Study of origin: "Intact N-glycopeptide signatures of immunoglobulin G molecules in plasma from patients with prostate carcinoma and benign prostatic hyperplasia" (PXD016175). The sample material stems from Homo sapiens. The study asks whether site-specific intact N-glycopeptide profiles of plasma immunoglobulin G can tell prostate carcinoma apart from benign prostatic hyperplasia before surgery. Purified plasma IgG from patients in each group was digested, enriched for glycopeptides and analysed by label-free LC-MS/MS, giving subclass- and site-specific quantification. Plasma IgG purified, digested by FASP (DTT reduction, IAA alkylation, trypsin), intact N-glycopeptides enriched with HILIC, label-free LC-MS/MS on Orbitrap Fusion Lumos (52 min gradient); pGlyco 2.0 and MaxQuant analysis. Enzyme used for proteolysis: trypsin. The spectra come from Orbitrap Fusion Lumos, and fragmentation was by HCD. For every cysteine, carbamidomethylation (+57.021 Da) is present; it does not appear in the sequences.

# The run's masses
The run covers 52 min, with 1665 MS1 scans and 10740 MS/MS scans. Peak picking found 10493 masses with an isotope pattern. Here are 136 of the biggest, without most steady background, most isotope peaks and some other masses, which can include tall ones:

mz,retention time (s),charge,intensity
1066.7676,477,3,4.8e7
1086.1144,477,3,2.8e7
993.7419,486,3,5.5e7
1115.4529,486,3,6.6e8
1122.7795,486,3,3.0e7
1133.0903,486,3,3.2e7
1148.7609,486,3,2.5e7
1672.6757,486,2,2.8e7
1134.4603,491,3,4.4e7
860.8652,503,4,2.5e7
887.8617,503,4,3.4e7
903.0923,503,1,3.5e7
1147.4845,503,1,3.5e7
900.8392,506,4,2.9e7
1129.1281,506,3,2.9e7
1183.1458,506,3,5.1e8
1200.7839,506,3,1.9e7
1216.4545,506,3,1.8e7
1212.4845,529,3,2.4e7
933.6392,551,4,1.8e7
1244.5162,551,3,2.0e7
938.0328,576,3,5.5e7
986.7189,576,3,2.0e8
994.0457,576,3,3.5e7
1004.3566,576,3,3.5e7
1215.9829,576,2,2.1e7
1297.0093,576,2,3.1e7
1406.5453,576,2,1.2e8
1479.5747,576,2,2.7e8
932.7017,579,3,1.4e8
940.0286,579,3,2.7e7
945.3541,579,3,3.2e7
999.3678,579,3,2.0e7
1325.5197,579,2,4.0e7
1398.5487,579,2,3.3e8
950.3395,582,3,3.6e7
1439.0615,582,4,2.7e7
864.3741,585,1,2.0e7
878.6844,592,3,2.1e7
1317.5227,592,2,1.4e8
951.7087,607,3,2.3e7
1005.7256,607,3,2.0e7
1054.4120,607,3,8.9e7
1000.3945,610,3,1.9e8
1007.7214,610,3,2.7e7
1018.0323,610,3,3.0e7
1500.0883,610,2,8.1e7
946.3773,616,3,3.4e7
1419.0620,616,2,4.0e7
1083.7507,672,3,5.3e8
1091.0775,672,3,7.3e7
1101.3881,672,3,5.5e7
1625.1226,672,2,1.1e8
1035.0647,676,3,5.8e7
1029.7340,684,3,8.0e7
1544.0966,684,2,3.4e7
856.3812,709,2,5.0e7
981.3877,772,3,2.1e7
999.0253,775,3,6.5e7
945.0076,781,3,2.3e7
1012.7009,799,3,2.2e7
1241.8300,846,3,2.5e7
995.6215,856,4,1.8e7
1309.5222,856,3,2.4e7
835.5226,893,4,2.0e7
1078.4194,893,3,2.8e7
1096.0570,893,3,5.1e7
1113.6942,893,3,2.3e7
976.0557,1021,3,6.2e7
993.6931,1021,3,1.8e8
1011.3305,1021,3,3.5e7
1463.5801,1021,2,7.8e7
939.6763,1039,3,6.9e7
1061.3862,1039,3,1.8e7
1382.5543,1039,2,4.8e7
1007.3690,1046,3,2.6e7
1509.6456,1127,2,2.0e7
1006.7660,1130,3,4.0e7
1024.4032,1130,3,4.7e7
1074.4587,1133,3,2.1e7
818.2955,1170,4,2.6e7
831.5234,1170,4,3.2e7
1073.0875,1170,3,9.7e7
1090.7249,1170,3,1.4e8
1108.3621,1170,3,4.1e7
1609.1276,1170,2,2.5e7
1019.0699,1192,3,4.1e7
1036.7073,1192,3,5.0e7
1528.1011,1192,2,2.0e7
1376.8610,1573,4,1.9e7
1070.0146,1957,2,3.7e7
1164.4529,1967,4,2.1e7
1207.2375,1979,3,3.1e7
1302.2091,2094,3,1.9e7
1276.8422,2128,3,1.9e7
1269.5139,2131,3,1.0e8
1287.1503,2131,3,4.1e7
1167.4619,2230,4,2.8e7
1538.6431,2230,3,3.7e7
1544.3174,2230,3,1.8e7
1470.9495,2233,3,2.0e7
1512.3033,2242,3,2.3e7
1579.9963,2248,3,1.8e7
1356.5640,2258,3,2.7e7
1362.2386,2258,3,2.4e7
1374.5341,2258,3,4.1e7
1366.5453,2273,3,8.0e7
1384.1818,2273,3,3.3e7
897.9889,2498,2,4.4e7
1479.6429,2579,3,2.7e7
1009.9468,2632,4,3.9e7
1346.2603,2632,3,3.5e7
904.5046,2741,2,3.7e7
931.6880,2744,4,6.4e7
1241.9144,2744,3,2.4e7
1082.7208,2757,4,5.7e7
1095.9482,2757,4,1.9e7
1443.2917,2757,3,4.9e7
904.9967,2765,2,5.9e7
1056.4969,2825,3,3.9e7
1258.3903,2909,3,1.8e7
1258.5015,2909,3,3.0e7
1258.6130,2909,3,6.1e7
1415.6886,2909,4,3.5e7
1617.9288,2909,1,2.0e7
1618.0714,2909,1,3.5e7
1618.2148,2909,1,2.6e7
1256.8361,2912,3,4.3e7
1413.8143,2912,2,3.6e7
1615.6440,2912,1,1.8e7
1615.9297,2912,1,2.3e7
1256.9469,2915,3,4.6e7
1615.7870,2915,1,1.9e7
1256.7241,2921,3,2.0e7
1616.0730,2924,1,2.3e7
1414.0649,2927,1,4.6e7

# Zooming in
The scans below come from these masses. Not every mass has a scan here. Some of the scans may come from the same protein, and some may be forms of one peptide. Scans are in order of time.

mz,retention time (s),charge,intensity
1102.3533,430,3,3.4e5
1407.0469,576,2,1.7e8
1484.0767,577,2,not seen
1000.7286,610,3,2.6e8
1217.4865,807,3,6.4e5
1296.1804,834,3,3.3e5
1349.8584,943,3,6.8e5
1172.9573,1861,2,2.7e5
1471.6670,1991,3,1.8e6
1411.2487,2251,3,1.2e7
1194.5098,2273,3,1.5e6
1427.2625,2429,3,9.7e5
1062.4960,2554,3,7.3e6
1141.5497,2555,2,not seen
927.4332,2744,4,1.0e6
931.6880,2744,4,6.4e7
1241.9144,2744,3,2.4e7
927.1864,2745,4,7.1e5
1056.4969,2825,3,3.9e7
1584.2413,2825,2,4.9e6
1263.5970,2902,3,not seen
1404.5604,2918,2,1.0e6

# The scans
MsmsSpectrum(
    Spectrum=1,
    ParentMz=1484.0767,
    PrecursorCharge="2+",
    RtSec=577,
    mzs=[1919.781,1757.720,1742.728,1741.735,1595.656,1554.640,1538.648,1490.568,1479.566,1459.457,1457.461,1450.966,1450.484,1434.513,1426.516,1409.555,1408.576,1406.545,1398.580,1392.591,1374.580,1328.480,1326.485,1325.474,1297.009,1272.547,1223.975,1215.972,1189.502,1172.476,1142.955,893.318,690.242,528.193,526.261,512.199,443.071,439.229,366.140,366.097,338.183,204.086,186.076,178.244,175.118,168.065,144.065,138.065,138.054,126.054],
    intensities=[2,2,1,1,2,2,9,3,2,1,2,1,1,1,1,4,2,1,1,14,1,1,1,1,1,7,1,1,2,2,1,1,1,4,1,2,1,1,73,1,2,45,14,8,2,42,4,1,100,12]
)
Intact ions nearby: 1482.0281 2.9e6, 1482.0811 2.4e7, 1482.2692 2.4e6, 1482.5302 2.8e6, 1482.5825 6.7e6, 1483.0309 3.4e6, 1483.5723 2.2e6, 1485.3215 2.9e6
Assigned peaks: nothing assigned
Best hit: no reliable match

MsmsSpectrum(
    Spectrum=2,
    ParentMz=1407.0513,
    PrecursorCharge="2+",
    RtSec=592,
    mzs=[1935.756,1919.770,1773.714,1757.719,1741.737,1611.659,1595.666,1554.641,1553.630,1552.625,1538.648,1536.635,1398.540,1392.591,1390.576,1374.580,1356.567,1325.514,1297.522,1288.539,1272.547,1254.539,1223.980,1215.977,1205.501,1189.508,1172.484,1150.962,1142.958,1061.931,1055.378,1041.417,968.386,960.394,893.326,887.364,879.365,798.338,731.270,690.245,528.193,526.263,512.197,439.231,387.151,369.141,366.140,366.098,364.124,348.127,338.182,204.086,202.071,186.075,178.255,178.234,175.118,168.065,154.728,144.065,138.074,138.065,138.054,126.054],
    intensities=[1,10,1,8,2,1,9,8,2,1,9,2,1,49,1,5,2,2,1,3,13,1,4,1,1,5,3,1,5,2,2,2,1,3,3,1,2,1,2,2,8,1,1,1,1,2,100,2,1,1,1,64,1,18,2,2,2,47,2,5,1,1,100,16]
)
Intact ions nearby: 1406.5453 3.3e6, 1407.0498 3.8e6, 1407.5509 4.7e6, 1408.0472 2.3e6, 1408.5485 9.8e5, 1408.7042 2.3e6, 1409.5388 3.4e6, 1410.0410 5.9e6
Assigned peaks:
oxonium HexHexNAc: 366.140
oxonium HexNAc fragment: 138.054
oxonium HexNAc: 204.086
Y1+: 1392.591
oxonium HexNAc-2H2O: 168.065
oxonium HexNAc-H2O: 186.075
Y4+: 1919.770
Y2+: 1595.666
Y3+: 1757.719
oxonium Hex2HexNAc: 528.193
Y0+: 1189.508
oxonium HexNAc fragment: 144.065
Y4++: 960.394
y_1+: 175.118
Y5++: 1041.417
Y3++: 879.365
b_3-H2O+: 369.141
y_4+: 526.263
b_3+: 387.151
y_2+: 338.182
Y2++: 798.338
y_3+: 439.231
Best hit: EEQYNSTYR with an N-glycan of about 1623 Da, composition not settled, taking the precursor as the M+1 isotope peak [high, 90%]

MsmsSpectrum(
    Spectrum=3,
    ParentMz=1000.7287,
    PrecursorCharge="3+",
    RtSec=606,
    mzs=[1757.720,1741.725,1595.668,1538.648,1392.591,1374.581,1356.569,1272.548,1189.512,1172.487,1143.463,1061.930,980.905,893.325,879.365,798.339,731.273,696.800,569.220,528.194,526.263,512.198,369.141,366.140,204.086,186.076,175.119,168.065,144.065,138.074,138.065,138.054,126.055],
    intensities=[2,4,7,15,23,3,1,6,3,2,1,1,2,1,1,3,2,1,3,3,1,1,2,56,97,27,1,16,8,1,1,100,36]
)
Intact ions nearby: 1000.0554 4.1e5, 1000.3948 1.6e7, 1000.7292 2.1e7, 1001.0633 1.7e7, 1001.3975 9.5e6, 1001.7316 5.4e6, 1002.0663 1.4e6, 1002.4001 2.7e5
Assigned peaks:
oxonium HexNAc fragment: 138.054
oxonium HexNAc: 204.086
oxonium HexHexNAc: 366.140
oxonium HexNAc-H2O: 186.076
Y1+: 1392.591
oxonium HexNAc-2H2O: 168.065
Y1+Fuc+: 1538.648
oxonium HexNAc fragment: 144.065
Y2+: 1595.668
Y2+Fuc+: 1741.725
Y2++: 798.339
Y0+: 1189.512
oxonium Hex2HexNAc: 528.194
Y3+: 1757.720
b_3-H2O+: 369.141
oxonium HexHexNAcFuc: 512.198
Y3++: 879.365
Y1++: 696.800
y_4+: 526.263
y_1+: 175.119
Best hit: EEQYN(HexNAc5Hex4Fuc1)STYR via the M+1 peak [high, 90%]

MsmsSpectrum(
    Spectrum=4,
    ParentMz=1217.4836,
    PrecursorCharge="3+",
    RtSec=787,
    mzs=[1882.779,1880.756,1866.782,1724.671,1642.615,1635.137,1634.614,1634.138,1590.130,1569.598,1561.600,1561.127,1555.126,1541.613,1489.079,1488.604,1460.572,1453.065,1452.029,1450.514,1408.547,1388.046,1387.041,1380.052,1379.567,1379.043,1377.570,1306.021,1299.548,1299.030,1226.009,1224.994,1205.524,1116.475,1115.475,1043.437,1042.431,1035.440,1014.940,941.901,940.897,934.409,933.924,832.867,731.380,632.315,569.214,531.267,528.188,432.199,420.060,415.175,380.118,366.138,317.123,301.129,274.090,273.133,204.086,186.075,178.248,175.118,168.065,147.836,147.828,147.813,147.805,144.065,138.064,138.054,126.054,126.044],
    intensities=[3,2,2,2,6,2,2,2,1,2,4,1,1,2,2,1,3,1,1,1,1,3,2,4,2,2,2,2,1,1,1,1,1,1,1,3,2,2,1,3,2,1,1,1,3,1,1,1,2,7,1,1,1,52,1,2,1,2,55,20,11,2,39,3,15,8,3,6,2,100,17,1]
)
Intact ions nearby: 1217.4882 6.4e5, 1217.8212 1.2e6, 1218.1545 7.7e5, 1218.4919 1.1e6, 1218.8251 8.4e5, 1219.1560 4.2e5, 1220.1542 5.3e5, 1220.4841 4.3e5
Assigned peaks: nothing assigned
Best hit: not identified

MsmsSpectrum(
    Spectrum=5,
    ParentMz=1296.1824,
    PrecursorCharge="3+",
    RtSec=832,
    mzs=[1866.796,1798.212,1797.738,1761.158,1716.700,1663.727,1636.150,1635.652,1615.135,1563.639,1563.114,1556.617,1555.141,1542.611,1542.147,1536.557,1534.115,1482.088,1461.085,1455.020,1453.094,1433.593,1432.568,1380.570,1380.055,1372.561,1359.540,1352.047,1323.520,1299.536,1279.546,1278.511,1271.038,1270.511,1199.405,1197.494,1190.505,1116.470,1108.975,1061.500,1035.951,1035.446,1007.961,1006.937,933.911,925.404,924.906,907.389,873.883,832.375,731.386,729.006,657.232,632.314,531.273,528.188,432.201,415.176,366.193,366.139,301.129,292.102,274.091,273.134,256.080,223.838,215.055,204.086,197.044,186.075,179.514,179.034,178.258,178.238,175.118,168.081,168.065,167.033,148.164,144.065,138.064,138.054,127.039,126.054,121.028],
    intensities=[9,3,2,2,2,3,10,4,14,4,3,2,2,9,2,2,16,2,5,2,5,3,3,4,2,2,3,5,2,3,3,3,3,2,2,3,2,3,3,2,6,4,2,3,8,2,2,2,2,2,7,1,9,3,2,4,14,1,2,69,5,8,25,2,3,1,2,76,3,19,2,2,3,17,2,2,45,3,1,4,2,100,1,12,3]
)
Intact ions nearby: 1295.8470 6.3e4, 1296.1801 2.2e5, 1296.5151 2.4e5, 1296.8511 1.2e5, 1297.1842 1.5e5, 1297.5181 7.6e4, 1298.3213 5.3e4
Assigned peaks:
oxonium HexNAc fragment: 138.054
oxonium HexNAc: 204.086
oxonium HexHexNAc: 366.139
oxonium HexNAc-2H2O: 168.065
oxonium NeuAc-H2O: 274.091
oxonium HexNAc-H2O: 186.075
y_3+: 432.201
Y1+: 1866.796
oxonium HexHexNAcNeuAc: 657.232
Y1++: 933.911
oxonium NeuAc: 292.102
y_6+: 731.386
Y2++ iso1: 1035.951
b_2+: 301.129
oxonium HexNAc fragment: 144.065
oxonium Hex2HexNAc: 528.188
Y2++: 1035.446
Y1+Fuc++: 1006.937
Y4++: 1197.494
b_10-NH3+: 1116.470
Y0+: 1663.727
y_5+: 632.314
Y0++: 832.375
y_1+: 175.118
a_2+: 273.134
y_9+: 1061.500
y_2++: 168.081
y_6++: 366.193
y_4+: 531.273
y_3-NH3+: 415.176
Best hit: HYTN(HexNAc4Hex6Fuc1NeuAc1)SSQDVTVPCR via the M+1 peak [high, 90%]

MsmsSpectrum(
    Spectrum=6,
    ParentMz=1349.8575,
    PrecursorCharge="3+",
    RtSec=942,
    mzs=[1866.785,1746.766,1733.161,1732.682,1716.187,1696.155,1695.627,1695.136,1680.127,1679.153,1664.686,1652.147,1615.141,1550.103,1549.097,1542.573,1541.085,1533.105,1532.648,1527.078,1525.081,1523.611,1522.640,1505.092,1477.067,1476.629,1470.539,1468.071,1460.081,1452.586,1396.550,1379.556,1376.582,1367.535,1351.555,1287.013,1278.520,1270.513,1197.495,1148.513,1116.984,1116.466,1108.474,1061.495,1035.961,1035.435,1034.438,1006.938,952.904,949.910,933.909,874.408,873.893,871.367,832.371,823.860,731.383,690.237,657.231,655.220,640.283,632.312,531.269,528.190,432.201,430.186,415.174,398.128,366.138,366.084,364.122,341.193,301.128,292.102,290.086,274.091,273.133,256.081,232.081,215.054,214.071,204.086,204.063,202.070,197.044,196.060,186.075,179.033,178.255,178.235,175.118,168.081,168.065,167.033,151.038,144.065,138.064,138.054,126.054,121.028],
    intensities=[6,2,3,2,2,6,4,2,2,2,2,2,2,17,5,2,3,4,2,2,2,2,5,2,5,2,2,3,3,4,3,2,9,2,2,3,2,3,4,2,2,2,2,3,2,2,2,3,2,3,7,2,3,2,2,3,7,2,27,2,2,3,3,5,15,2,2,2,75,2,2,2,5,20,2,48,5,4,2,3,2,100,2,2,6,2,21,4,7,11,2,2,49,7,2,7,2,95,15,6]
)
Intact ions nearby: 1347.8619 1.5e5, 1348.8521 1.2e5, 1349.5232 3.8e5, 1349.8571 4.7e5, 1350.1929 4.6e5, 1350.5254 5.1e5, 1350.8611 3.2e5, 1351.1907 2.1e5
Assigned peaks:
oxonium HexNAc: 204.086
oxonium HexNAc fragment: 138.054
oxonium HexHexNAc: 366.138
oxonium HexNAc-2H2O: 168.065
oxonium NeuAc-H2O: 274.091
oxonium HexHexNAcNeuAc: 657.231
oxonium HexNAc-H2O: 186.075
oxonium NeuAc: 292.102
y_3+: 432.201
Y1++: 933.909
y_6+: 731.383
oxonium HexNAc fragment: 144.065
a_2+: 273.133
b_2+: 301.128
oxonium Hex2HexNAc: 528.190
Y4++: 1197.495
Y1+Fuc++: 1006.938
y_4+: 531.269
y_5+: 632.312
y_9+: 1061.495
y_3-NH3+: 415.174
Y5++: 1278.520
Y0++: 832.371
y_1+: 175.118
Y2+Fuc++: 1108.474
Best hit: HYTNSSQDVTVPCR plus an N-glycan near 2384 Da; its composition is open [high, 90%]

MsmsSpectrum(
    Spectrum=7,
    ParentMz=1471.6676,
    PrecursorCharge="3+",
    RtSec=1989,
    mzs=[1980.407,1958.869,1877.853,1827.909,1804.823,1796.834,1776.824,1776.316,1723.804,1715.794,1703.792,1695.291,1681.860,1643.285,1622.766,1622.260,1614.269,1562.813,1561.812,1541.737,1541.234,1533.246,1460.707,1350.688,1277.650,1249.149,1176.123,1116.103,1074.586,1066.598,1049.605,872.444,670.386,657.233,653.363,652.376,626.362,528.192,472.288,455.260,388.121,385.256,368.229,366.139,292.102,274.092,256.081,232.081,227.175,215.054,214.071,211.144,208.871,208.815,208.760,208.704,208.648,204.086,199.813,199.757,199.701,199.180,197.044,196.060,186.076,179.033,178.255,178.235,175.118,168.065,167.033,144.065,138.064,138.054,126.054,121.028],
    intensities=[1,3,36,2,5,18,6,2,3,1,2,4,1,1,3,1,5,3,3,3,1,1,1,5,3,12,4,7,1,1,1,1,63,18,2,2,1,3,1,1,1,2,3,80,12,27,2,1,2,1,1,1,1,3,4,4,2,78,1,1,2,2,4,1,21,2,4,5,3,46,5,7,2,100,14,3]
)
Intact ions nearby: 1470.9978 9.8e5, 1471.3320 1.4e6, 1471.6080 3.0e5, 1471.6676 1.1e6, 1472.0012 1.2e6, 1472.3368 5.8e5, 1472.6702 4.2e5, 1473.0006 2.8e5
Assigned peaks:
oxonium HexNAc fragment: 138.054
oxonium HexHexNAc: 366.139
oxonium HexNAc: 204.086
y_6+: 670.386
oxonium HexNAc-2H2O: 168.065
oxonium NeuAc-H2O: 274.092
oxonium HexNAc-H2O: 186.076
oxonium HexHexNAcNeuAc: 657.233
oxonium NeuAc: 292.102
Y1+Fuc++: 1249.149
oxonium HexNAc fragment: 144.065
Y2+Fuc++: 1350.688
Y1++: 1176.123
y_3-NH3+: 368.229
y_1+: 175.118
oxonium Hex2HexNAc: 528.192
y_6-NH3+: 653.363
y_3+: 385.256
b_2+: 227.175
y_6-H2O+: 652.376
a_2+: 199.180
y_4+: 472.288
Y0++: 1074.586
y_4-NH3+: 455.260
int(PL): 211.144
y_8+: 872.444
b_9+: 1049.605
Best hit: IIVPLNNREN(HexNAc5Hex5Fuc1NeuAc1)ISDPTSPLR via the M+2 peak [high, 90%]

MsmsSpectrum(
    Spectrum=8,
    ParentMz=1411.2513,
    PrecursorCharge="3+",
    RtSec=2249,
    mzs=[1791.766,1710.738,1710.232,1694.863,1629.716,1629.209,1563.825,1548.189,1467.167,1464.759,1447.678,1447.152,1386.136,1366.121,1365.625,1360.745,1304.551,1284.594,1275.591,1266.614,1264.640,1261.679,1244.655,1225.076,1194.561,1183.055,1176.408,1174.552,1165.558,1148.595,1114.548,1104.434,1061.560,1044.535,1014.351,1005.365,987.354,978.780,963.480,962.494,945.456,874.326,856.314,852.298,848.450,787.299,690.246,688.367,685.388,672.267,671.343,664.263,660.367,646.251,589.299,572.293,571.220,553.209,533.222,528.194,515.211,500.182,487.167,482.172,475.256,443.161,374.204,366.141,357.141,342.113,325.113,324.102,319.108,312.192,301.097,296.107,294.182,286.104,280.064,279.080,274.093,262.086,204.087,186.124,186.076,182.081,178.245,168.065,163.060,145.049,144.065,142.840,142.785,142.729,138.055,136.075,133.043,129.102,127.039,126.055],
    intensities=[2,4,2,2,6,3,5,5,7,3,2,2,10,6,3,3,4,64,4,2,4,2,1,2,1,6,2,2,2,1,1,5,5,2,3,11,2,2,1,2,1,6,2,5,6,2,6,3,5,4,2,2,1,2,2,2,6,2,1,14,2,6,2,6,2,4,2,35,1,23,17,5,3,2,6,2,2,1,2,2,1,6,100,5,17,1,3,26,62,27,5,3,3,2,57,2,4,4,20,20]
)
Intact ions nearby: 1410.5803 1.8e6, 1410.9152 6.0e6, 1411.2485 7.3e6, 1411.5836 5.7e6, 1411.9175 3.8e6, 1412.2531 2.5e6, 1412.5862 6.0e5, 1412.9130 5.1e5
Assigned peaks:
oxonium HexNAc: 204.087
Y1++: 1284.594
oxonium HexNAc fragment: 138.055
oxonium HexHexNAc: 366.141
oxonium HexNAc-2H2O: 168.065
y_2+: 342.113
oxonium HexNAc-H2O: 186.076
oxonium Hex2HexNAc: 528.194
y_9+: 1005.365
Y2++: 1386.136
Y3++: 1467.167
Y5++ iso1: 1629.716
y_4-H2O+: 482.172
b_8+: 848.450
y_4+: 500.182
y_8+: 874.326
Y0++: 1183.055
y_5+: 571.220
int(GTC-H2O): 301.097
int(TC): 262.086
oxonium HexNAc fragment: 144.065
int(GK): 186.124
y_10+: 1104.434
b_7+: 685.388
b_10+: 1061.560
Y4++: 1548.189
y_2-H2O+: 324.102
y_6+: 672.267
y_3+: 443.161
Imm-C(cam): 133.043
y_12+: 1304.551
int(GTC): 319.108
b_13+: 1360.745
int(PTLYNV): 688.367
Y5++: 1629.209
y_9-H2O+: 987.354
b_4+: 374.204
b_9+: 962.494
y_5-H2O+: 553.209
b_10-NH3+: 1044.535
int(PTLY): 475.256
int(PTL-H2O): 294.182
b_12+: 1261.679
int(PTL): 312.192
y_8-H2O+: 856.314
int(PTLYN): 589.299
Imm-Y: 136.075
y_7+: 787.299
b_12-NH3+: 1244.655
y_1+: 182.081
b_11+: 1148.595
Best hit: STGKPTLYN(HexNAc2Hex9)VSLVMSDTAGTCY via the M+2 peak [high, 90%]

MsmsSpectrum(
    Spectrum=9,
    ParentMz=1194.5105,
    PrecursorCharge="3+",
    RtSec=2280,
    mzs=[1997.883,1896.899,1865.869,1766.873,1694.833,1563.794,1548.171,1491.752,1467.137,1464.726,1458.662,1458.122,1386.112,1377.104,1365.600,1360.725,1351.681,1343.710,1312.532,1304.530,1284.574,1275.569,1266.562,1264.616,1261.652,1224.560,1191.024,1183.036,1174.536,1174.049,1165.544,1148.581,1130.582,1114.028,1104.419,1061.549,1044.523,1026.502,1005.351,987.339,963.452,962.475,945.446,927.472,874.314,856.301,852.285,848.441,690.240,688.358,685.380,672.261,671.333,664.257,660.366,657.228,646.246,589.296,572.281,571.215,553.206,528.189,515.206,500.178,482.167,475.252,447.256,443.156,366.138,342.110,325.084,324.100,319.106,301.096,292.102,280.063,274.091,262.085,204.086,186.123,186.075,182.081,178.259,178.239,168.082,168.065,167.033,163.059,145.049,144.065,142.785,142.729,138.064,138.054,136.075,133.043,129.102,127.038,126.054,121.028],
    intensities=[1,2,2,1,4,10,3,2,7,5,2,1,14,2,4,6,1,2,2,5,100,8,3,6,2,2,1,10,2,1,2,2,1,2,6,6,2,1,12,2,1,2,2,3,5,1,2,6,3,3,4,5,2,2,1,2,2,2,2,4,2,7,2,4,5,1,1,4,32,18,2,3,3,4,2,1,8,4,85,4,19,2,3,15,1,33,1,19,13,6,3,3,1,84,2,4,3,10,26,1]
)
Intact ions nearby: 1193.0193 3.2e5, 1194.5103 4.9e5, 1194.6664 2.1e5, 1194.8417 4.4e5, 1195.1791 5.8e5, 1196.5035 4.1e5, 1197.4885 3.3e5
Assigned peaks:
Y1++: 1284.574
oxonium HexNAc: 204.086
oxonium HexNAc fragment: 138.054
oxonium HexNAc-2H2O: 168.065
oxonium HexHexNAc: 366.138
oxonium HexNAc-H2O: 186.075
y_2+: 342.110
Y2++: 1386.112
y_9+: 1005.351
Y0++: 1183.036
oxonium Hex2HexNAc: 528.189
Y3++: 1467.137
b_8+: 848.441
b_10+: 1061.549
oxonium HexNAc fragment: 144.065
y_10+: 1104.419
b_13+: 1360.725
y_6+: 672.261
y_8+: 874.314
y_12+: 1304.530
y_4-H2O+: 482.167
int(GK): 186.123
y_4+: 500.178
b_7+: 685.380
y_5+: 571.215
int(TC): 262.085
int(GTC-H2O): 301.096
Imm-C(cam): 133.043
y_3+: 443.156
y_2-H2O+: 324.100
int(PTLYNV): 688.358
Y4++: 1548.171
int(GTC): 319.106
y_9-H2O+: 987.339
b_9+: 962.475
b_10-NH3+: 1044.523
b_13-NH3+: 1343.710
y_1+: 182.081
int(PTLYN): 589.296
b_11+: 1148.581
Imm-Y: 136.075
y_5-H2O+: 553.206
int(PTLY): 475.252
y_8-H2O+: 856.301
b_11-H2O+: 1130.582
Best hit: STGKPTLYNVSLVMSDTAGTCY, glycosylated (about 1216 Da of glycan, composition uncertain) [high, 90%]

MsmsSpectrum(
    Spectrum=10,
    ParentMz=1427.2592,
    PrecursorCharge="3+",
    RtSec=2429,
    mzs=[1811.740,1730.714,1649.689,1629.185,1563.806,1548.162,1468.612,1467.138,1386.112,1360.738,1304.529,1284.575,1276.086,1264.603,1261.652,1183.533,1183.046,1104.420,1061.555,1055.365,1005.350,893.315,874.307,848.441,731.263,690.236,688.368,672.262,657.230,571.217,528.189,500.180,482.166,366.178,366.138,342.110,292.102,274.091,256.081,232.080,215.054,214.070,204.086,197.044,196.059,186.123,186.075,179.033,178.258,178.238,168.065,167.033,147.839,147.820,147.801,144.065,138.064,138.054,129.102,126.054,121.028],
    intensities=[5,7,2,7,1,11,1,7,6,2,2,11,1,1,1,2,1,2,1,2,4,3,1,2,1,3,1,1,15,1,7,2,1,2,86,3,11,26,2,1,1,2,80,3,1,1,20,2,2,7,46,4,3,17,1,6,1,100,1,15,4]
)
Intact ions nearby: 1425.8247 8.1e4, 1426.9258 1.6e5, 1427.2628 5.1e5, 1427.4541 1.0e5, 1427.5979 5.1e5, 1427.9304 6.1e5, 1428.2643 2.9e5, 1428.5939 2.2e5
Assigned peaks:
oxonium HexNAc fragment: 138.054
oxonium HexHexNAc: 366.138
oxonium HexNAc: 204.086
oxonium HexNAc-2H2O: 168.065
oxonium NeuAc-H2O: 274.091
oxonium HexNAc-H2O: 186.075
oxonium HexHexNAcNeuAc: 657.230
Y4++: 1548.162
oxonium NeuAc: 292.102
Y1++: 1284.575
Y5++: 1629.185
Y3++: 1467.138
oxonium Hex2HexNAc: 528.189
oxonium HexNAc fragment: 144.065
Y2++: 1386.112
y_9+: 1005.350
y_2+: 342.110
y_10+: 1104.420
y_12+: 1304.529
y_4+: 500.180
b_13+: 1360.738
b_8+: 848.441
y_5+: 571.217
int(GK): 186.123
y_4-H2O+: 482.166
y_6+: 672.262
Y0++: 1183.046
b_10+: 1061.555
Best hit: STGKPTLYN(HexNAc4Hex5NeuAc1)VSLVMSDTAGTCY via the M+1 peak [high, 90%]

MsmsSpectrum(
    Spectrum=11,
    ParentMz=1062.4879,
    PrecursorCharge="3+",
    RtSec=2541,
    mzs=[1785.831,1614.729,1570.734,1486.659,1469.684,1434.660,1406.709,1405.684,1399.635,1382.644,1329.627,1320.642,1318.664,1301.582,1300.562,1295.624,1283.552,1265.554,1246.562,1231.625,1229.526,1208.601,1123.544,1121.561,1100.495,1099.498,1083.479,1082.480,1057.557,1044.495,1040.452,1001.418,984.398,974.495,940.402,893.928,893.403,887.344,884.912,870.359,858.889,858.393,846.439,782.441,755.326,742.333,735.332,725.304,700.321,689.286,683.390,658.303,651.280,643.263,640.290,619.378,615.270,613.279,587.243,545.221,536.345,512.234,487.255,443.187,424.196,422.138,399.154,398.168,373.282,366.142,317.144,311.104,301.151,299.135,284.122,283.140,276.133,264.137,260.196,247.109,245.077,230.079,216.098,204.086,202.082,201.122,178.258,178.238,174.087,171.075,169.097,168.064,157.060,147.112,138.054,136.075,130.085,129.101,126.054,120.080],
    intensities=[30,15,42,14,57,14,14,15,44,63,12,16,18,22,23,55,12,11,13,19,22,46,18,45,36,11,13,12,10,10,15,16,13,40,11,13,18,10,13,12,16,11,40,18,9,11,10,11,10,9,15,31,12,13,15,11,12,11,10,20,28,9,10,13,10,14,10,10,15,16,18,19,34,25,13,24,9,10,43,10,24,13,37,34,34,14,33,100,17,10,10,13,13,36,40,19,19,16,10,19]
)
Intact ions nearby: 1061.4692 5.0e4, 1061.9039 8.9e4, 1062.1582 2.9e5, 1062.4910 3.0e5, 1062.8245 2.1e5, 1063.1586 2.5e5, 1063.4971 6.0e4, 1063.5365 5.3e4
Assigned peaks:
y_11+: 1382.644
y_12+: 1469.684
y_10+: 1295.624
y_9+: 1208.601
y_8+: 1121.561
b_13+: 1399.635
y_2+: 260.196
y_13+: 1570.734
y_6+: 846.439
y_7+: 974.495
int(SQ): 216.098
y_1+: 147.112
b_10+: 1100.495
b_3+: 301.151
b_2+: 202.082
b_6+: 658.303
y_15+: 1785.831
y_4+: 536.345
int(SQT-H2O): 299.135
int(DE): 245.077
b_3-H2O+: 283.140
b_12+: 1300.562
b_11+: 1229.526
b_5+: 545.221
Imm-Y: 136.075
int(YM(ox)): 311.104
Imm-F: 120.080
y_1-NH3+: 130.085
y_10-CH4SO+: 1231.625
y_6-CH4SO+: 782.441
int(SQT): 317.144
y_11-CH4SO+: 1318.664
a_2+: 174.087
b_9+: 1001.418
y_1-H2O+: 129.101
y_23++: 1320.642
y_5+: 683.390
b_6-H2O+: 640.290
y_3+: 373.282
b_15+: 1614.729
b_14+: 1486.659
int(N(deam)N): 230.079
b_9-NH3+: 984.398
b_3-NH3+: 284.122
y_15-NH3++: 884.912
int(N(deam)NNV): 443.187
b_10-NH3+: 1083.479
b_8-NH3+: 870.359
b_12-NH3+: 1283.552
b_10-H2O+: 1082.480
y_5-CH4SO+: 619.378
b_4-NH3+: 399.154
b_4-H2O+: 398.168
b_7-H2O+: 755.326
int(FQ): 276.133
Best hit: NSVDELN(deam)NNVEAVSQTSSSSFQYM(ox)YLLK via the M+1 peak [high, 90%]

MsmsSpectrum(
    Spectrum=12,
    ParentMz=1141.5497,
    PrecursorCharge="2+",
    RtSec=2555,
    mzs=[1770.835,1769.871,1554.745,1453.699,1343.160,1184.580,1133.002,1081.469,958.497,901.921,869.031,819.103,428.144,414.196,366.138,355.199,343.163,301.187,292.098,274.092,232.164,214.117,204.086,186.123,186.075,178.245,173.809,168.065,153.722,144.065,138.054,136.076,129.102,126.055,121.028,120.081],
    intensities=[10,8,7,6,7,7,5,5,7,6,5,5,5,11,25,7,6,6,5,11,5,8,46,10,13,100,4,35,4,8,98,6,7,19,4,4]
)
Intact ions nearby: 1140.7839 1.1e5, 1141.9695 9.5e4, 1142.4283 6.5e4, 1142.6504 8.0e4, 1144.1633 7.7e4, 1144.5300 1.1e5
Assigned peaks:
b_4+: 414.196
a_2+: 186.123
b_2+: 214.117
y_13+: 1554.745
y_1-H2O+: 129.102
y_7+: 958.497
b_3+: 343.163
y_12+: 1453.699
Imm-Y: 136.076
Imm-F: 120.081
Best hit: NVEAVSQTSSSSFQYMYLLK [high, 90%]

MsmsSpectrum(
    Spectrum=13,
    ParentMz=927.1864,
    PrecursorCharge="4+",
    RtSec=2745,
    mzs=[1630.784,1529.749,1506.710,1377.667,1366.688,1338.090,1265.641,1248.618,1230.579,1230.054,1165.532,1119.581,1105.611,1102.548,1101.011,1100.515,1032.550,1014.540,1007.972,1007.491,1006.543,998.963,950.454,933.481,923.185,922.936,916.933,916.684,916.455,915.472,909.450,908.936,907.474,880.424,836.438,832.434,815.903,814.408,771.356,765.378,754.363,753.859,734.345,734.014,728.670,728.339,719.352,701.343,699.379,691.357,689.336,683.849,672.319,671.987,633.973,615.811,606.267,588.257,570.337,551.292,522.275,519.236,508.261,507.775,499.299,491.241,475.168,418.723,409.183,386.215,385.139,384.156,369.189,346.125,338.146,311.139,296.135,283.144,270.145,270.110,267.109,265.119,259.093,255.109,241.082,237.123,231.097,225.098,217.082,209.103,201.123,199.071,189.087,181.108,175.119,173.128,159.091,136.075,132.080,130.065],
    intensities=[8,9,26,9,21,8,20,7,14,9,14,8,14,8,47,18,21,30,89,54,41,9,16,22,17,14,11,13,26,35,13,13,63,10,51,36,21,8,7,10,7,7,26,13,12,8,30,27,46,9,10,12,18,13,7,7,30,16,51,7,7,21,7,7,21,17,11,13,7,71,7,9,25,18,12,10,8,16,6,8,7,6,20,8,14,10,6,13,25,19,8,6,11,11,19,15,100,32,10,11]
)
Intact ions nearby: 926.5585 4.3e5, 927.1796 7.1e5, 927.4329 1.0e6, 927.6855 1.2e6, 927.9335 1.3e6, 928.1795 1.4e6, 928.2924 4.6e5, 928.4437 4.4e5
Assigned peaks:
Imm-W: 159.091
y_3+: 386.215
y_8+: 907.474
y_5+: 570.337
y_7+: 836.438
y_19++ iso1: 1101.011
y_6+: 699.379
y_9+: 1006.543
b_7+: 832.434
b_8-H2O+: 915.472
Imm-Y: 136.075
b_6+: 719.352
b_9-H2O+: 1014.540
b_5+: 606.267
b_6-H2O+: 701.343
b_13+: 1506.710
y_19+++ iso1: 734.345
y_3-NH3+: 369.189
int(SE): 217.082
b_8+: 933.481
b_9+: 1032.550
y_14++: 815.903
y_12+: 1366.688
y_4+: 499.299
b_4+: 519.236
int(EE): 259.093
y_11+: 1265.641
int(AH): 209.103
y_1+: 175.119
y_19++: 1100.515
int(SEE): 346.125
y_18+++ iso1: 672.319
p-NH3++++ iso1: 923.185
a_4+: 491.241
y_17++: 950.454
b_5-H2O+: 588.257
a_2+: 283.144
int(SI-CO): 173.128
int(EE-H2O): 241.082
p-NH3++++: 922.936
y_10+: 1105.611
int(HS): 225.098
y_16++: 908.936
y_19+++: 734.014
y_7++: 418.723
y_18+++: 671.987
y_12++: 683.849
int(AHE): 338.146
int(SE-CO): 189.087
int(SEEE): 475.168
int(AH-CO): 181.108
b_2+: 311.139
int(TY-CO): 237.123
b_12++: 689.336
y_13++: 765.378
y_15++: 880.424
a_6+: 691.357
b_12+: 1377.667
y_18-NH3++: 998.963
y_13+: 1529.749
b_10+: 1119.581
int(SI): 201.123
int(T(-h2o)GE): 270.110
int(AHS): 296.135
int(NT(-h2o)G): 255.109
int(AHEA): 409.183
b_10-H2O++: 551.292
b_11+: 1248.618
int(HE): 267.109
b_13++ iso1: 754.363
b_11-H2O++: 615.811
b_13++: 753.859
b_9-H2O++: 507.775
y_17+++: 633.973
int(SE-H2O): 199.071
int(ET): 231.097
int(TY): 265.119
Best hit: YFAHSILTVSEEEWNT(-h2o)GETYTCVVAHEALPNR [high, 90%]

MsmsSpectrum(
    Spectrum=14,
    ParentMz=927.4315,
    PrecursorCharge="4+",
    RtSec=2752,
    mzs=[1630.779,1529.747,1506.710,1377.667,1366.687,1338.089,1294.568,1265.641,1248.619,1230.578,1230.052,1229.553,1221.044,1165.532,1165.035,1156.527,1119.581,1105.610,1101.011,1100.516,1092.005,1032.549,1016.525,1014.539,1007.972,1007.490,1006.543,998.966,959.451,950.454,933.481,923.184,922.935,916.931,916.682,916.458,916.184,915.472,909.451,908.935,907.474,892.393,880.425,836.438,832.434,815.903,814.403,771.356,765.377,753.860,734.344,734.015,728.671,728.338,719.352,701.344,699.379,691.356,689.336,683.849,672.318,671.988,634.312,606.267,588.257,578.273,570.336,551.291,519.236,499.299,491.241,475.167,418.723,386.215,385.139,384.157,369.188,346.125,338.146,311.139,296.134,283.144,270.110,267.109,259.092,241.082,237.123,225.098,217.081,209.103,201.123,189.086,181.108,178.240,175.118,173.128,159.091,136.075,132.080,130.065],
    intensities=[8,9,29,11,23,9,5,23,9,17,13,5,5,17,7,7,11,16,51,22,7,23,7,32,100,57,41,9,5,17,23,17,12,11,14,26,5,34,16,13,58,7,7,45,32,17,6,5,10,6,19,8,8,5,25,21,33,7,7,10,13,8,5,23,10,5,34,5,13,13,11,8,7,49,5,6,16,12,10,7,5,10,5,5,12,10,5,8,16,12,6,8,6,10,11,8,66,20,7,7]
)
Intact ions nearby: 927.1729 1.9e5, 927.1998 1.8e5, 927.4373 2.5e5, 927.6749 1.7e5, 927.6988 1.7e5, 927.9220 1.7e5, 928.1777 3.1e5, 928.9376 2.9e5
Against scan 13, the neutral mass is about 0.98 Da heavier. Shared peaks include that scan's y_11+, y_12+, y_12++, y_13+, y_13++, y_14++, y_15++ and y_16++. Moved by the same mass, divided by the ion's charge: scan 13's y_18+++ to 672.318, y_19++ to 1101.011, y_19+++ to 734.344.
Assigned peaks:
y_18++: 1007.972
Imm-W: 159.091
y_8+: 907.474
y_19++: 1101.011
y_3+: 386.215
y_7+: 836.438
y_9+: 1006.543
y_5+: 570.336
b_8-H2O+: 915.472
y_6+: 699.379
b_7+: 832.434
b_9-H2O+: 1014.539
b_13+: 1506.710
b_6+: 719.352
b_8+: 933.481
b_9+: 1032.549
b_5+: 606.267
y_12+: 1366.687
y_11+: 1265.641
b_6-H2O+: 701.344
Imm-Y: 136.075
y_19+++: 734.344
y_17-H2O++: 950.454
p-NH3++++: 923.184
y_20++: 1165.532
y_14++: 815.903
y_10+: 1105.610
y_3-NH3+: 369.188
int(SE): 217.081
y_4+: 499.299
y_16++: 908.935
y_18+++: 672.318
b_4+: 519.236
y_21++: 1230.052
int(EE): 259.092
p-H2O++++: 922.935
int(SEE): 346.125
int(AH): 209.103
a_4+: 491.241
y_1+: 175.118
b_12+: 1377.667
b_10+: 1119.581
a_2+: 283.144
b_5-H2O+: 588.257
y_13++: 765.377
y_12++: 683.849
int(AHE): 338.146
int(EE-H2O): 241.082
y_13+: 1529.747
y_18-H2O++: 998.966
y_23++: 1338.089
b_11+: 1248.619
int(HS): 225.098
int(SI-CO): 173.128
int(SEEE): 475.167
int(SE-CO): 189.086
a_6+: 691.356
y_15++: 880.425
y_20-H2O++: 1156.527
b_12++: 689.336
y_23+++: 892.393
b_2+: 311.139
y_7++: 418.723
y_19-H2O++: 1092.005
int(AH-CO): 181.108
int(SI): 201.123
b_13++: 753.860
int(AHS): 296.134
y_22++: 1294.568
y_21-H2O++: 1221.044
b_10-H2O++: 551.291
a_5+: 578.273
int(HE): 267.109
y_17++: 959.451
Best hit: YFAHSILTVSEEEWN(-nh3)TGETYTCVVAHEALPNR [moderate, 75%]

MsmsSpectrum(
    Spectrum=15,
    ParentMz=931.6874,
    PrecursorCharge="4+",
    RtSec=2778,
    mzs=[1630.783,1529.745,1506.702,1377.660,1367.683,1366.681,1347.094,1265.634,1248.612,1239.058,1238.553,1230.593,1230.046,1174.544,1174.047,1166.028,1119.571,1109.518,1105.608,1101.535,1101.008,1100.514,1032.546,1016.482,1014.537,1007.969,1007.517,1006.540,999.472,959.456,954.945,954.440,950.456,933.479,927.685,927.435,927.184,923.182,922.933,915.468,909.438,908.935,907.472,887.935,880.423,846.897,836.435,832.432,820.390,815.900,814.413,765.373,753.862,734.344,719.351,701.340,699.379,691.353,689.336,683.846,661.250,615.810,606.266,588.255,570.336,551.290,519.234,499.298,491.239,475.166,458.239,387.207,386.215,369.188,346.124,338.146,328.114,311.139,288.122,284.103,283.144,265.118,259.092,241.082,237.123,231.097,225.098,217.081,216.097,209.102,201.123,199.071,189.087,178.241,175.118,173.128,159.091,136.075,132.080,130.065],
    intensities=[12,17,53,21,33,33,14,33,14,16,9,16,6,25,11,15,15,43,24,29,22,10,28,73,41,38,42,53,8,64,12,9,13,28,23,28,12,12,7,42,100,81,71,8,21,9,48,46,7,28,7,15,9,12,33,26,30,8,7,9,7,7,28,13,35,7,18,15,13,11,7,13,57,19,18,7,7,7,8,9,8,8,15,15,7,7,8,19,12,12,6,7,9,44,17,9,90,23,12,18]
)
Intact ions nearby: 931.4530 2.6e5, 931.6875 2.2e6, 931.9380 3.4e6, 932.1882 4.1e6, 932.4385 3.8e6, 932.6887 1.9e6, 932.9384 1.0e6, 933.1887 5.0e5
Relative to scan 13, this peptide measures about 18.00 Da heavier. The peaks in common include scan 13's y_11+, y_12+, y_12++, y_13+, y_13++, y_14++, y_15++ and y_16++. Moved by the same mass, divided by the ion's charge: scan 13's y_17++ to 959.456, y_19++ to 1109.518.
Assigned peaks:
y_16++ iso1: 909.438
Imm-W: 159.091
y_16++: 908.935
y_18++: 1016.482
y_8+: 907.472
y_17++: 959.456
y_3+: 386.215
b_13+: 1506.702
y_9+: 1006.540
y_7+: 836.435
b_7+: 832.432
y_19++: 1109.518
b_8-H2O+: 915.468
b_9-H2O+: 1014.537
y_18-NH3++: 1007.969
y_5+: 570.336
y_11+: 1265.634
y_12+ iso1: 1367.683
y_12+: 1366.681
b_6+: 719.351
y_6+: 699.379
p-NH3++++: 927.435
b_9+: 1032.546
y_14++: 815.900
b_5+: 606.266
b_8+: 933.479
b_6-H2O+: 701.340
y_20++ iso1: 1174.544
y_10+: 1105.608
p-NH3++++ iso1: 927.685
Imm-Y: 136.075
y_19-NH3++: 1101.008
b_12+: 1377.660
y_15++: 880.423
y_3-NH3+: 369.188
int(SE): 217.081
b_4+: 519.234
int(SEE): 346.124
y_13+: 1529.745
y_1+: 175.118
y_21++ iso1: 1239.058
y_4+: 499.298
int(EE): 259.092
int(EE-H2O): 241.082
y_13++: 765.373
b_10+: 1119.571
b_11+: 1248.612
a_4+: 491.239
y_17-H2O++: 950.456
b_5-H2O+: 588.255
int(NT): 216.097
y_14+: 1630.783
p-H2O++++: 927.184
b_16++ iso1: 954.945
int(AH): 209.102
y_20++: 1174.047
int(SEEE): 475.166
y_19-H2O++: 1100.514
y_12++: 683.846
y_21++: 1238.553
b_14++: 846.897
int(SI-CO): 173.128
b_13++: 753.862
int(SE-CO): 189.087
b_16++: 954.440
a_2+: 283.144
a_6+: 691.353
int(TY): 265.118
int(HS): 225.098
int(TY-CO): 237.123
int(AHE): 338.146
int(SE-H2O): 199.071
b_2+: 311.139
b_12++: 689.336
b_7-H2O+: 814.413
b_11-H2O++: 615.810
int(ET): 231.097
b_8-H2O++: 458.239
int(SEE-H2O): 328.114
b_10-H2O++: 551.290
int(SI): 201.123
b_21++: 1230.046
Best hit: YFAHSILTVSEEEWNTGETYTCVVAHEALPNR [very high, 99%]

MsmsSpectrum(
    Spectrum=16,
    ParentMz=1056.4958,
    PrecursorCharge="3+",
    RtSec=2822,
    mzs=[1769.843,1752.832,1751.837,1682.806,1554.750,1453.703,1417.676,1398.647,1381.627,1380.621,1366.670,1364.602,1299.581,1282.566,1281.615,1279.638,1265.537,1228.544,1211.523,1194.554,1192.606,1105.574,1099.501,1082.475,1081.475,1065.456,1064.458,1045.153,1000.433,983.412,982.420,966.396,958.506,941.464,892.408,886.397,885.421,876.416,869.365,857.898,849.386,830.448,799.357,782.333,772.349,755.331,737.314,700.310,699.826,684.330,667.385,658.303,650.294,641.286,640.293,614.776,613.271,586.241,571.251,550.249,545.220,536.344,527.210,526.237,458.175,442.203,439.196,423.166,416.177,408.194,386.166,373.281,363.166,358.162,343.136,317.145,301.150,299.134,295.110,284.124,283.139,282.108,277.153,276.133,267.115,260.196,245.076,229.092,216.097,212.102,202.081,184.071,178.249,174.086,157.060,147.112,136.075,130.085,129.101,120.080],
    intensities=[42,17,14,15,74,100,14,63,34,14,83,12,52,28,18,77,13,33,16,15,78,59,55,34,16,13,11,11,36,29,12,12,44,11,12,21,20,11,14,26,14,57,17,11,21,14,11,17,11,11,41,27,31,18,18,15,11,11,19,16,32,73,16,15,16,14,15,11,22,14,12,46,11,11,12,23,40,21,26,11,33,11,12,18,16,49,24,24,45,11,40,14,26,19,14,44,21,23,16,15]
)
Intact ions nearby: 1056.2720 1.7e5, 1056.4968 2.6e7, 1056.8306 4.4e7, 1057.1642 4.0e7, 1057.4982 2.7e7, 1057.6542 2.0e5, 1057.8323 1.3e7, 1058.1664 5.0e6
Against scan 12, the neutral mass is about 885.38 Da heavier. Shared peaks include scan 12's y_7+, y_12+ and y_13+. Moved by the same mass: scan 12's b_2+ to 1099.501 (b_10+ here), b_3+ to 1228.544 (b_11+ here), b_4+ to 1299.581 (b_12+ here).
Assigned peaks:
y_12+: 1453.703
y_11+: 1366.670
y_9+: 1192.606
y_10+: 1279.638
y_13+: 1554.750
y_4+: 536.344
b_13+: 1398.647
y_8+: 1105.574
y_6+: 830.448
b_10+: 1099.501
b_12+: 1299.581
y_2+: 260.196
y_3+: 373.281
int(SQ): 216.097
y_1+: 147.112
y_7+: 958.506
y_15+: 1769.843
y_5+: 667.385
b_3+: 301.150
b_2+: 202.081
b_9+: 1000.433
b_13-NH3+: 1381.627
b_10-NH3+: 1082.475
b_3-H2O+: 283.139
b_11+: 1228.544
b_5+: 545.220
b_9-NH3+: 983.412
b_6+: 658.303
int(YM): 295.110
int(DE): 245.076
int(NN): 229.092
y_1-NH3+: 130.085
int(SQT): 317.145
b_4+: 416.177
b_8+: 886.397
b_7+: 772.349
int(SQT-H2O): 299.134
Imm-Y: 136.075
y_15++: 885.421
a_2+: 174.086
b_6-H2O+: 640.293
int(FQ): 276.133
y_15-H2O+ iso1: 1752.832
b_11-NH3+: 1211.523
int(YM-CO): 267.115
y_1-H2O+: 129.101
b_5-H2O+: 527.210
int(YMY): 458.175
int(FQY): 439.196
y_14+: 1682.806
Imm-F: 120.080
int(NNNV): 442.203
y_15-H2O+: 1751.837
int(MYL): 408.194
b_8-NH3+: 869.365
b_2-H2O+: 184.071
int(YL): 277.153
b_9-H2O+: 982.420
int(NNN): 343.136
int(QYM): 423.166
y_15-H2O++: 876.416
b_3-NH3+: 284.124
int(SFQ): 363.166
int(DEL): 358.162
Best hit: NSVDELNNNVEAVSQTSSSSFQYMYLLK [very high, 99%]

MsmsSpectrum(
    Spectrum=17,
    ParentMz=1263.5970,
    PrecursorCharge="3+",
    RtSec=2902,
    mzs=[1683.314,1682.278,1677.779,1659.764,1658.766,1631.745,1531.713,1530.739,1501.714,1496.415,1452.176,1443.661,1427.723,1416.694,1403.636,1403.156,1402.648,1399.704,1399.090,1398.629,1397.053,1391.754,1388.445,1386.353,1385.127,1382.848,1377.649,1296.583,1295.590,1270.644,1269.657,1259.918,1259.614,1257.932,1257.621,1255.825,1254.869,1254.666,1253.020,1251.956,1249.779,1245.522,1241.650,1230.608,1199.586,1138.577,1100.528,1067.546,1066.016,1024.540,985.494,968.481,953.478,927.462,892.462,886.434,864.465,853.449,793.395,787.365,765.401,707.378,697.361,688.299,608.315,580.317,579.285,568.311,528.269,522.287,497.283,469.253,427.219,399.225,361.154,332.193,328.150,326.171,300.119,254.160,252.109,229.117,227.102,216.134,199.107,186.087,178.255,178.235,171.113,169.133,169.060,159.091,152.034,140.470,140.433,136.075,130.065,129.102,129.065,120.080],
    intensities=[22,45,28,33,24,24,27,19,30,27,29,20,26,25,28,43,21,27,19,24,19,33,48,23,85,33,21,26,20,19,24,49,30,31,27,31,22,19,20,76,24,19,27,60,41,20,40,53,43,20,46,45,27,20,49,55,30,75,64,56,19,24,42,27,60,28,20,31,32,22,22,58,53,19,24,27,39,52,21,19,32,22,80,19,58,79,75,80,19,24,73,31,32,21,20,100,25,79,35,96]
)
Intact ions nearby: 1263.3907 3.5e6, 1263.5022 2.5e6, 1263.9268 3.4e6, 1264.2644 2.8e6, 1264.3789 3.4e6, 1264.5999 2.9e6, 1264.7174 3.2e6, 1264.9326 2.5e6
Assigned peaks:
Imm-Y: 136.075
Imm-F: 120.080
y_1-H2O+: 129.102
y_8+: 853.449
y_11+: 1230.608
b_2+: 199.107
y_4+: 469.253
b_7+: 787.365
b_8+: 886.434
y_10+: 1067.546
b_4+: 427.219
int(PEV): 326.171
b_9+: 985.494
y_9+: 968.481
y_18++: 1066.016
y_24++ iso1: 1403.156
y_6+: 697.361
b_11+: 1199.586
b_10+: 1100.528
b_3+: 328.150
b_15+ iso1: 1659.764
b_5+: 528.269
p-NH3+++: 1257.932
Imm-W: 159.091
y_26++: 1501.714
y_25++: 1452.176
y_3+: 332.193
b_6+: 688.299
y_12+: 1416.694
b_15+: 1658.766
int(VTC): 361.154
y_24++: 1402.648
y_22++: 1295.590
y_25-NH3++: 1443.661
a_2+: 171.113
a_4+: 399.225
y_13+: 1530.739
Best hit: TPEVTCVVVDVSQEDPEVQFNWYVDGVEVHNAK [very high, 99%]

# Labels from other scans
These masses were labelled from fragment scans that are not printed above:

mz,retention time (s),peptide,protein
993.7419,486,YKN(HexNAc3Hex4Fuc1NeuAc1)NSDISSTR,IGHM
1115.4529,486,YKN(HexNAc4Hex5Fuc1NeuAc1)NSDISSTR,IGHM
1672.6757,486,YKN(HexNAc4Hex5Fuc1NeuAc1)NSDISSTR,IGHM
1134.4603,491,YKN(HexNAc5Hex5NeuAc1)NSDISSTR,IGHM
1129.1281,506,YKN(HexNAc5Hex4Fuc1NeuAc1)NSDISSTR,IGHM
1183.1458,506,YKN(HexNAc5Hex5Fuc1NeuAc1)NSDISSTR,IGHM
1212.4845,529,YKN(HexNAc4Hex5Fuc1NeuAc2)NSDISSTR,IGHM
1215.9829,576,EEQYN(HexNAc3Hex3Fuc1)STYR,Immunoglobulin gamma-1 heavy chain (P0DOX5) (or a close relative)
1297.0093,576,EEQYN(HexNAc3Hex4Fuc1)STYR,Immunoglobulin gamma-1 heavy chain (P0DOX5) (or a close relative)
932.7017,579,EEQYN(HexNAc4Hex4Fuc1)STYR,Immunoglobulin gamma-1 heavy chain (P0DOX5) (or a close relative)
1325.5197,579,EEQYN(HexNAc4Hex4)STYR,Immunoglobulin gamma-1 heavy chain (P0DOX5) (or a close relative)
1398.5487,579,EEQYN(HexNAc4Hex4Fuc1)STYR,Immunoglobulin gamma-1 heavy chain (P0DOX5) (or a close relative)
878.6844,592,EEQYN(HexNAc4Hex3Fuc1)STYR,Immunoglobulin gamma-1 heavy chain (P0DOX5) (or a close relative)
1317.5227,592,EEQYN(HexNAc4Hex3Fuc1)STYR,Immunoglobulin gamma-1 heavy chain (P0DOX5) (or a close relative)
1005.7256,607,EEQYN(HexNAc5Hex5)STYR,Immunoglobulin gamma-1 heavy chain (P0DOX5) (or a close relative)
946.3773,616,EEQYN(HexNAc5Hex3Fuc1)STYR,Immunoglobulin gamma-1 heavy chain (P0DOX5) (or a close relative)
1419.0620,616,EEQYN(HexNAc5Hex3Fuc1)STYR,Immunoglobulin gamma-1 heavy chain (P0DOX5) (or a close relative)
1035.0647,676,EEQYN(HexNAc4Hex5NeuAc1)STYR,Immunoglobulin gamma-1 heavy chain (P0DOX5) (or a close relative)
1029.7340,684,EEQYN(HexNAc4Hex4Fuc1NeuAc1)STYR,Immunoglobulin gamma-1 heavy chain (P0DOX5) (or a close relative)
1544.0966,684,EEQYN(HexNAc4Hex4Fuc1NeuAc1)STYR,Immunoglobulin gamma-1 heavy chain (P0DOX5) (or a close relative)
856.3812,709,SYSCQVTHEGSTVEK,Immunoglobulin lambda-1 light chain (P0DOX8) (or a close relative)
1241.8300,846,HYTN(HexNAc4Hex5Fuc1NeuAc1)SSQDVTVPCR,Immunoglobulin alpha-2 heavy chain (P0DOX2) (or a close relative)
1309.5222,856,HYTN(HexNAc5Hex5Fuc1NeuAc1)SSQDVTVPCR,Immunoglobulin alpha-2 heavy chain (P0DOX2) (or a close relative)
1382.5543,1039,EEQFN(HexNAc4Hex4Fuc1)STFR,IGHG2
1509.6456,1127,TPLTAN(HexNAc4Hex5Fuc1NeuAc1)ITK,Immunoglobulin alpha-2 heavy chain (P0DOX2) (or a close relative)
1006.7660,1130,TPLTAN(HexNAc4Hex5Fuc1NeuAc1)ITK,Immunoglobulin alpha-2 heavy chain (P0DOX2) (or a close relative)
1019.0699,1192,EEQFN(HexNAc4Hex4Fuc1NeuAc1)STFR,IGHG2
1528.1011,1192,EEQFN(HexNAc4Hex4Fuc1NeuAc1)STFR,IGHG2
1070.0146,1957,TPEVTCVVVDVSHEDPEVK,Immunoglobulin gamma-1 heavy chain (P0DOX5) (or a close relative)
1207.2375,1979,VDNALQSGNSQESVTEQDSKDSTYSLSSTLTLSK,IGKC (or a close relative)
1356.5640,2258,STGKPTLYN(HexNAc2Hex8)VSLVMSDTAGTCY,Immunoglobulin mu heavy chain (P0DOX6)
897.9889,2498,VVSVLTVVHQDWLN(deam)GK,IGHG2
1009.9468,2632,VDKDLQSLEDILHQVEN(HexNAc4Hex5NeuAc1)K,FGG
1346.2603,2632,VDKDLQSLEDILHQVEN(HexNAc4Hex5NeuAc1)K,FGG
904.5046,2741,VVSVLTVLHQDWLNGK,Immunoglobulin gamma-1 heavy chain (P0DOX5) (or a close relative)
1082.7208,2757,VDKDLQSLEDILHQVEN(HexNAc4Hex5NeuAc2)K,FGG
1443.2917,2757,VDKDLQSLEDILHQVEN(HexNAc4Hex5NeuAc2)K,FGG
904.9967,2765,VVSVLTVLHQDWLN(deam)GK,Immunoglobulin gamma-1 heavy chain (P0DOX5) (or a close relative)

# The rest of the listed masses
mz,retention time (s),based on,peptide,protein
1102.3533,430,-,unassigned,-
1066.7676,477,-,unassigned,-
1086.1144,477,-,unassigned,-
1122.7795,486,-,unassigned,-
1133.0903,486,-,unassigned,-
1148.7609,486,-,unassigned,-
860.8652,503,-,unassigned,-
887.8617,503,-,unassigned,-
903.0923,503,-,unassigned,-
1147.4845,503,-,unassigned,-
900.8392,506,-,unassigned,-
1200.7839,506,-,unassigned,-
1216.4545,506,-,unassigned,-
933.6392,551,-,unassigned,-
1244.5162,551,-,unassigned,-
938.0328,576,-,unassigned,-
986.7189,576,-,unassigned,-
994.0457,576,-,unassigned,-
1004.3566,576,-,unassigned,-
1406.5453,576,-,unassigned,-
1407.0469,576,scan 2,"EEQYNSTYR, glycosylated (about 1623 Da of glycan, composition uncertain), taking the precursor as the M+1 isotope peak",Immunoglobulin gamma-1 heavy chain (P0DOX5) (or a close relative)
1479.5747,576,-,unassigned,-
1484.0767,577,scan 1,unassigned,-
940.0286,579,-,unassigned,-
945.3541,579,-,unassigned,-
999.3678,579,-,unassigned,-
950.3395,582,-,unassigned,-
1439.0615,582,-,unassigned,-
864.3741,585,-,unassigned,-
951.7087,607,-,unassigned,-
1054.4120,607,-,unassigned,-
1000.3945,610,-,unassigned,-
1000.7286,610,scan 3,EEQYN(HexNAc5Hex4Fuc1)STYR via the M+1 peak,Immunoglobulin gamma-1 heavy chain (P0DOX5) (or a close relative)
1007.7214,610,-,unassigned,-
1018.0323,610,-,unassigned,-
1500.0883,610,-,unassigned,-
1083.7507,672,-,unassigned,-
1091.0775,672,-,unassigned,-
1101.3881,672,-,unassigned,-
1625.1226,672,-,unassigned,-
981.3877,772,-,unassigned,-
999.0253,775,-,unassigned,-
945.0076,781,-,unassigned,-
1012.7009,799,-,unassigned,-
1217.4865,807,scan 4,unassigned,-
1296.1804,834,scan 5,HYTN(HexNAc4Hex6Fuc1NeuAc1)SSQDVTVPCR via the M+1 peak,Immunoglobulin alpha-2 heavy chain (P0DOX2) (or a close relative)
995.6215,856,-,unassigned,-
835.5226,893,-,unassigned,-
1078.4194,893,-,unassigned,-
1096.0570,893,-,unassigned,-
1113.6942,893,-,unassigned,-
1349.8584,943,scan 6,"HYTNSSQDVTVPCR, glycosylated (about 2384 Da of glycan, composition uncertain)",Immunoglobulin alpha-2 heavy chain (P0DOX2) (or a close relative)
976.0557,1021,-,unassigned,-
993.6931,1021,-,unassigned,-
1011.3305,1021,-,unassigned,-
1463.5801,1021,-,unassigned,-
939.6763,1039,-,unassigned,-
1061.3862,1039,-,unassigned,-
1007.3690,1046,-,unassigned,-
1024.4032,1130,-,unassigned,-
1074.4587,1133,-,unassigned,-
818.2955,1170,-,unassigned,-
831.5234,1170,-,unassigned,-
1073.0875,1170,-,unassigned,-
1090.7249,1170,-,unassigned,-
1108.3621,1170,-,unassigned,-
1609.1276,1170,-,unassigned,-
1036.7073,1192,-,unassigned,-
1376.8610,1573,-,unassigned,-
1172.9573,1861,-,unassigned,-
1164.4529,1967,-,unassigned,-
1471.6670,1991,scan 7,IIVPLNNREN(HexNAc5Hex5Fuc1NeuAc1)ISDPTSPLR via the M+2 peak,JCHAIN
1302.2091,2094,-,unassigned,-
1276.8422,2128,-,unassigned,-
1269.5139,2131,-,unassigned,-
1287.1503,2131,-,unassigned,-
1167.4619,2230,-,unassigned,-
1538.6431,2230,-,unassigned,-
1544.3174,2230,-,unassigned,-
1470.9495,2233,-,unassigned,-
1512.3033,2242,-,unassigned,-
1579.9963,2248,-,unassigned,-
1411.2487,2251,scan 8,STGKPTLYN(HexNAc2Hex9)VSLVMSDTAGTCY via the M+2 peak,Immunoglobulin mu heavy chain (P0DOX6)
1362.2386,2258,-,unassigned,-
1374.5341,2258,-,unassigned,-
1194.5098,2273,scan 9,"STGKPTLYNVSLVMSDTAGTCY, glycosylated (about 1216 Da of glycan, composition uncertain)",Immunoglobulin mu heavy chain (P0DOX6)
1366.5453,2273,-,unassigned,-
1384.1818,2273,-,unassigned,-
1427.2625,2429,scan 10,STGKPTLYN(HexNAc4Hex5NeuAc1)VSLVMSDTAGTCY via the M+1 peak,Immunoglobulin mu heavy chain (P0DOX6)
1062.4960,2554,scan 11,NSVDELN(deam)NNVEAVSQTSSSSFQYM(ox)YLLK via the M+1 peak,FGB
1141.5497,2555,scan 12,NVEAVSQTSSSSFQYMYLLK,FGB
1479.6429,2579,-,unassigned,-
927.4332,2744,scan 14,YFAHSILTVSEEEWN(-nh3)TGETYTCVVAHEALPNR (uncertain),"IGHM, if the peptide is right"
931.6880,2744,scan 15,YFAHSILTVSEEEWNTGETYTCVVAHEALPNR,IGHM
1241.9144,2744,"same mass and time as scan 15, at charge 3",YFAHSILTVSEEEWNTGETYTCVVAHEALPNR,IGHM
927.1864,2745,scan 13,YFAHSILTVSEEEWNT(-h2o)GETYTCVVAHEALPNR,IGHM
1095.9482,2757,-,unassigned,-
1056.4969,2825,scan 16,NSVDELNNNVEAVSQTSSSSFQYMYLLK,FGB
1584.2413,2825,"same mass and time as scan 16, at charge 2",NSVDELNNNVEAVSQTSSSSFQYMYLLK,FGB
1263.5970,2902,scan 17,TPEVTCVVVDVSQEDPEVQFNWYVDGVEVHNAK,IGHG4
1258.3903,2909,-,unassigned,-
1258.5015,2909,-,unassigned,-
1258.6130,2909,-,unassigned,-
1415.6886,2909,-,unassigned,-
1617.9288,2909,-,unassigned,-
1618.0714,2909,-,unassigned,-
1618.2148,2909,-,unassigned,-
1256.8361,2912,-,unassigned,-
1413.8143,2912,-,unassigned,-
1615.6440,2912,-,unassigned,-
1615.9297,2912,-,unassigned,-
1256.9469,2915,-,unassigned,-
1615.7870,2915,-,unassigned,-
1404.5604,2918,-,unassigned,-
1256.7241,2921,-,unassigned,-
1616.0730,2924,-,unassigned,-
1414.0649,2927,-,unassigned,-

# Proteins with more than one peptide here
- Scans 11, 12 and 16: 2 peptides of Fibrinogen beta chain (FGB, P02675). These scans cover residues 125-152 of its 491 residues.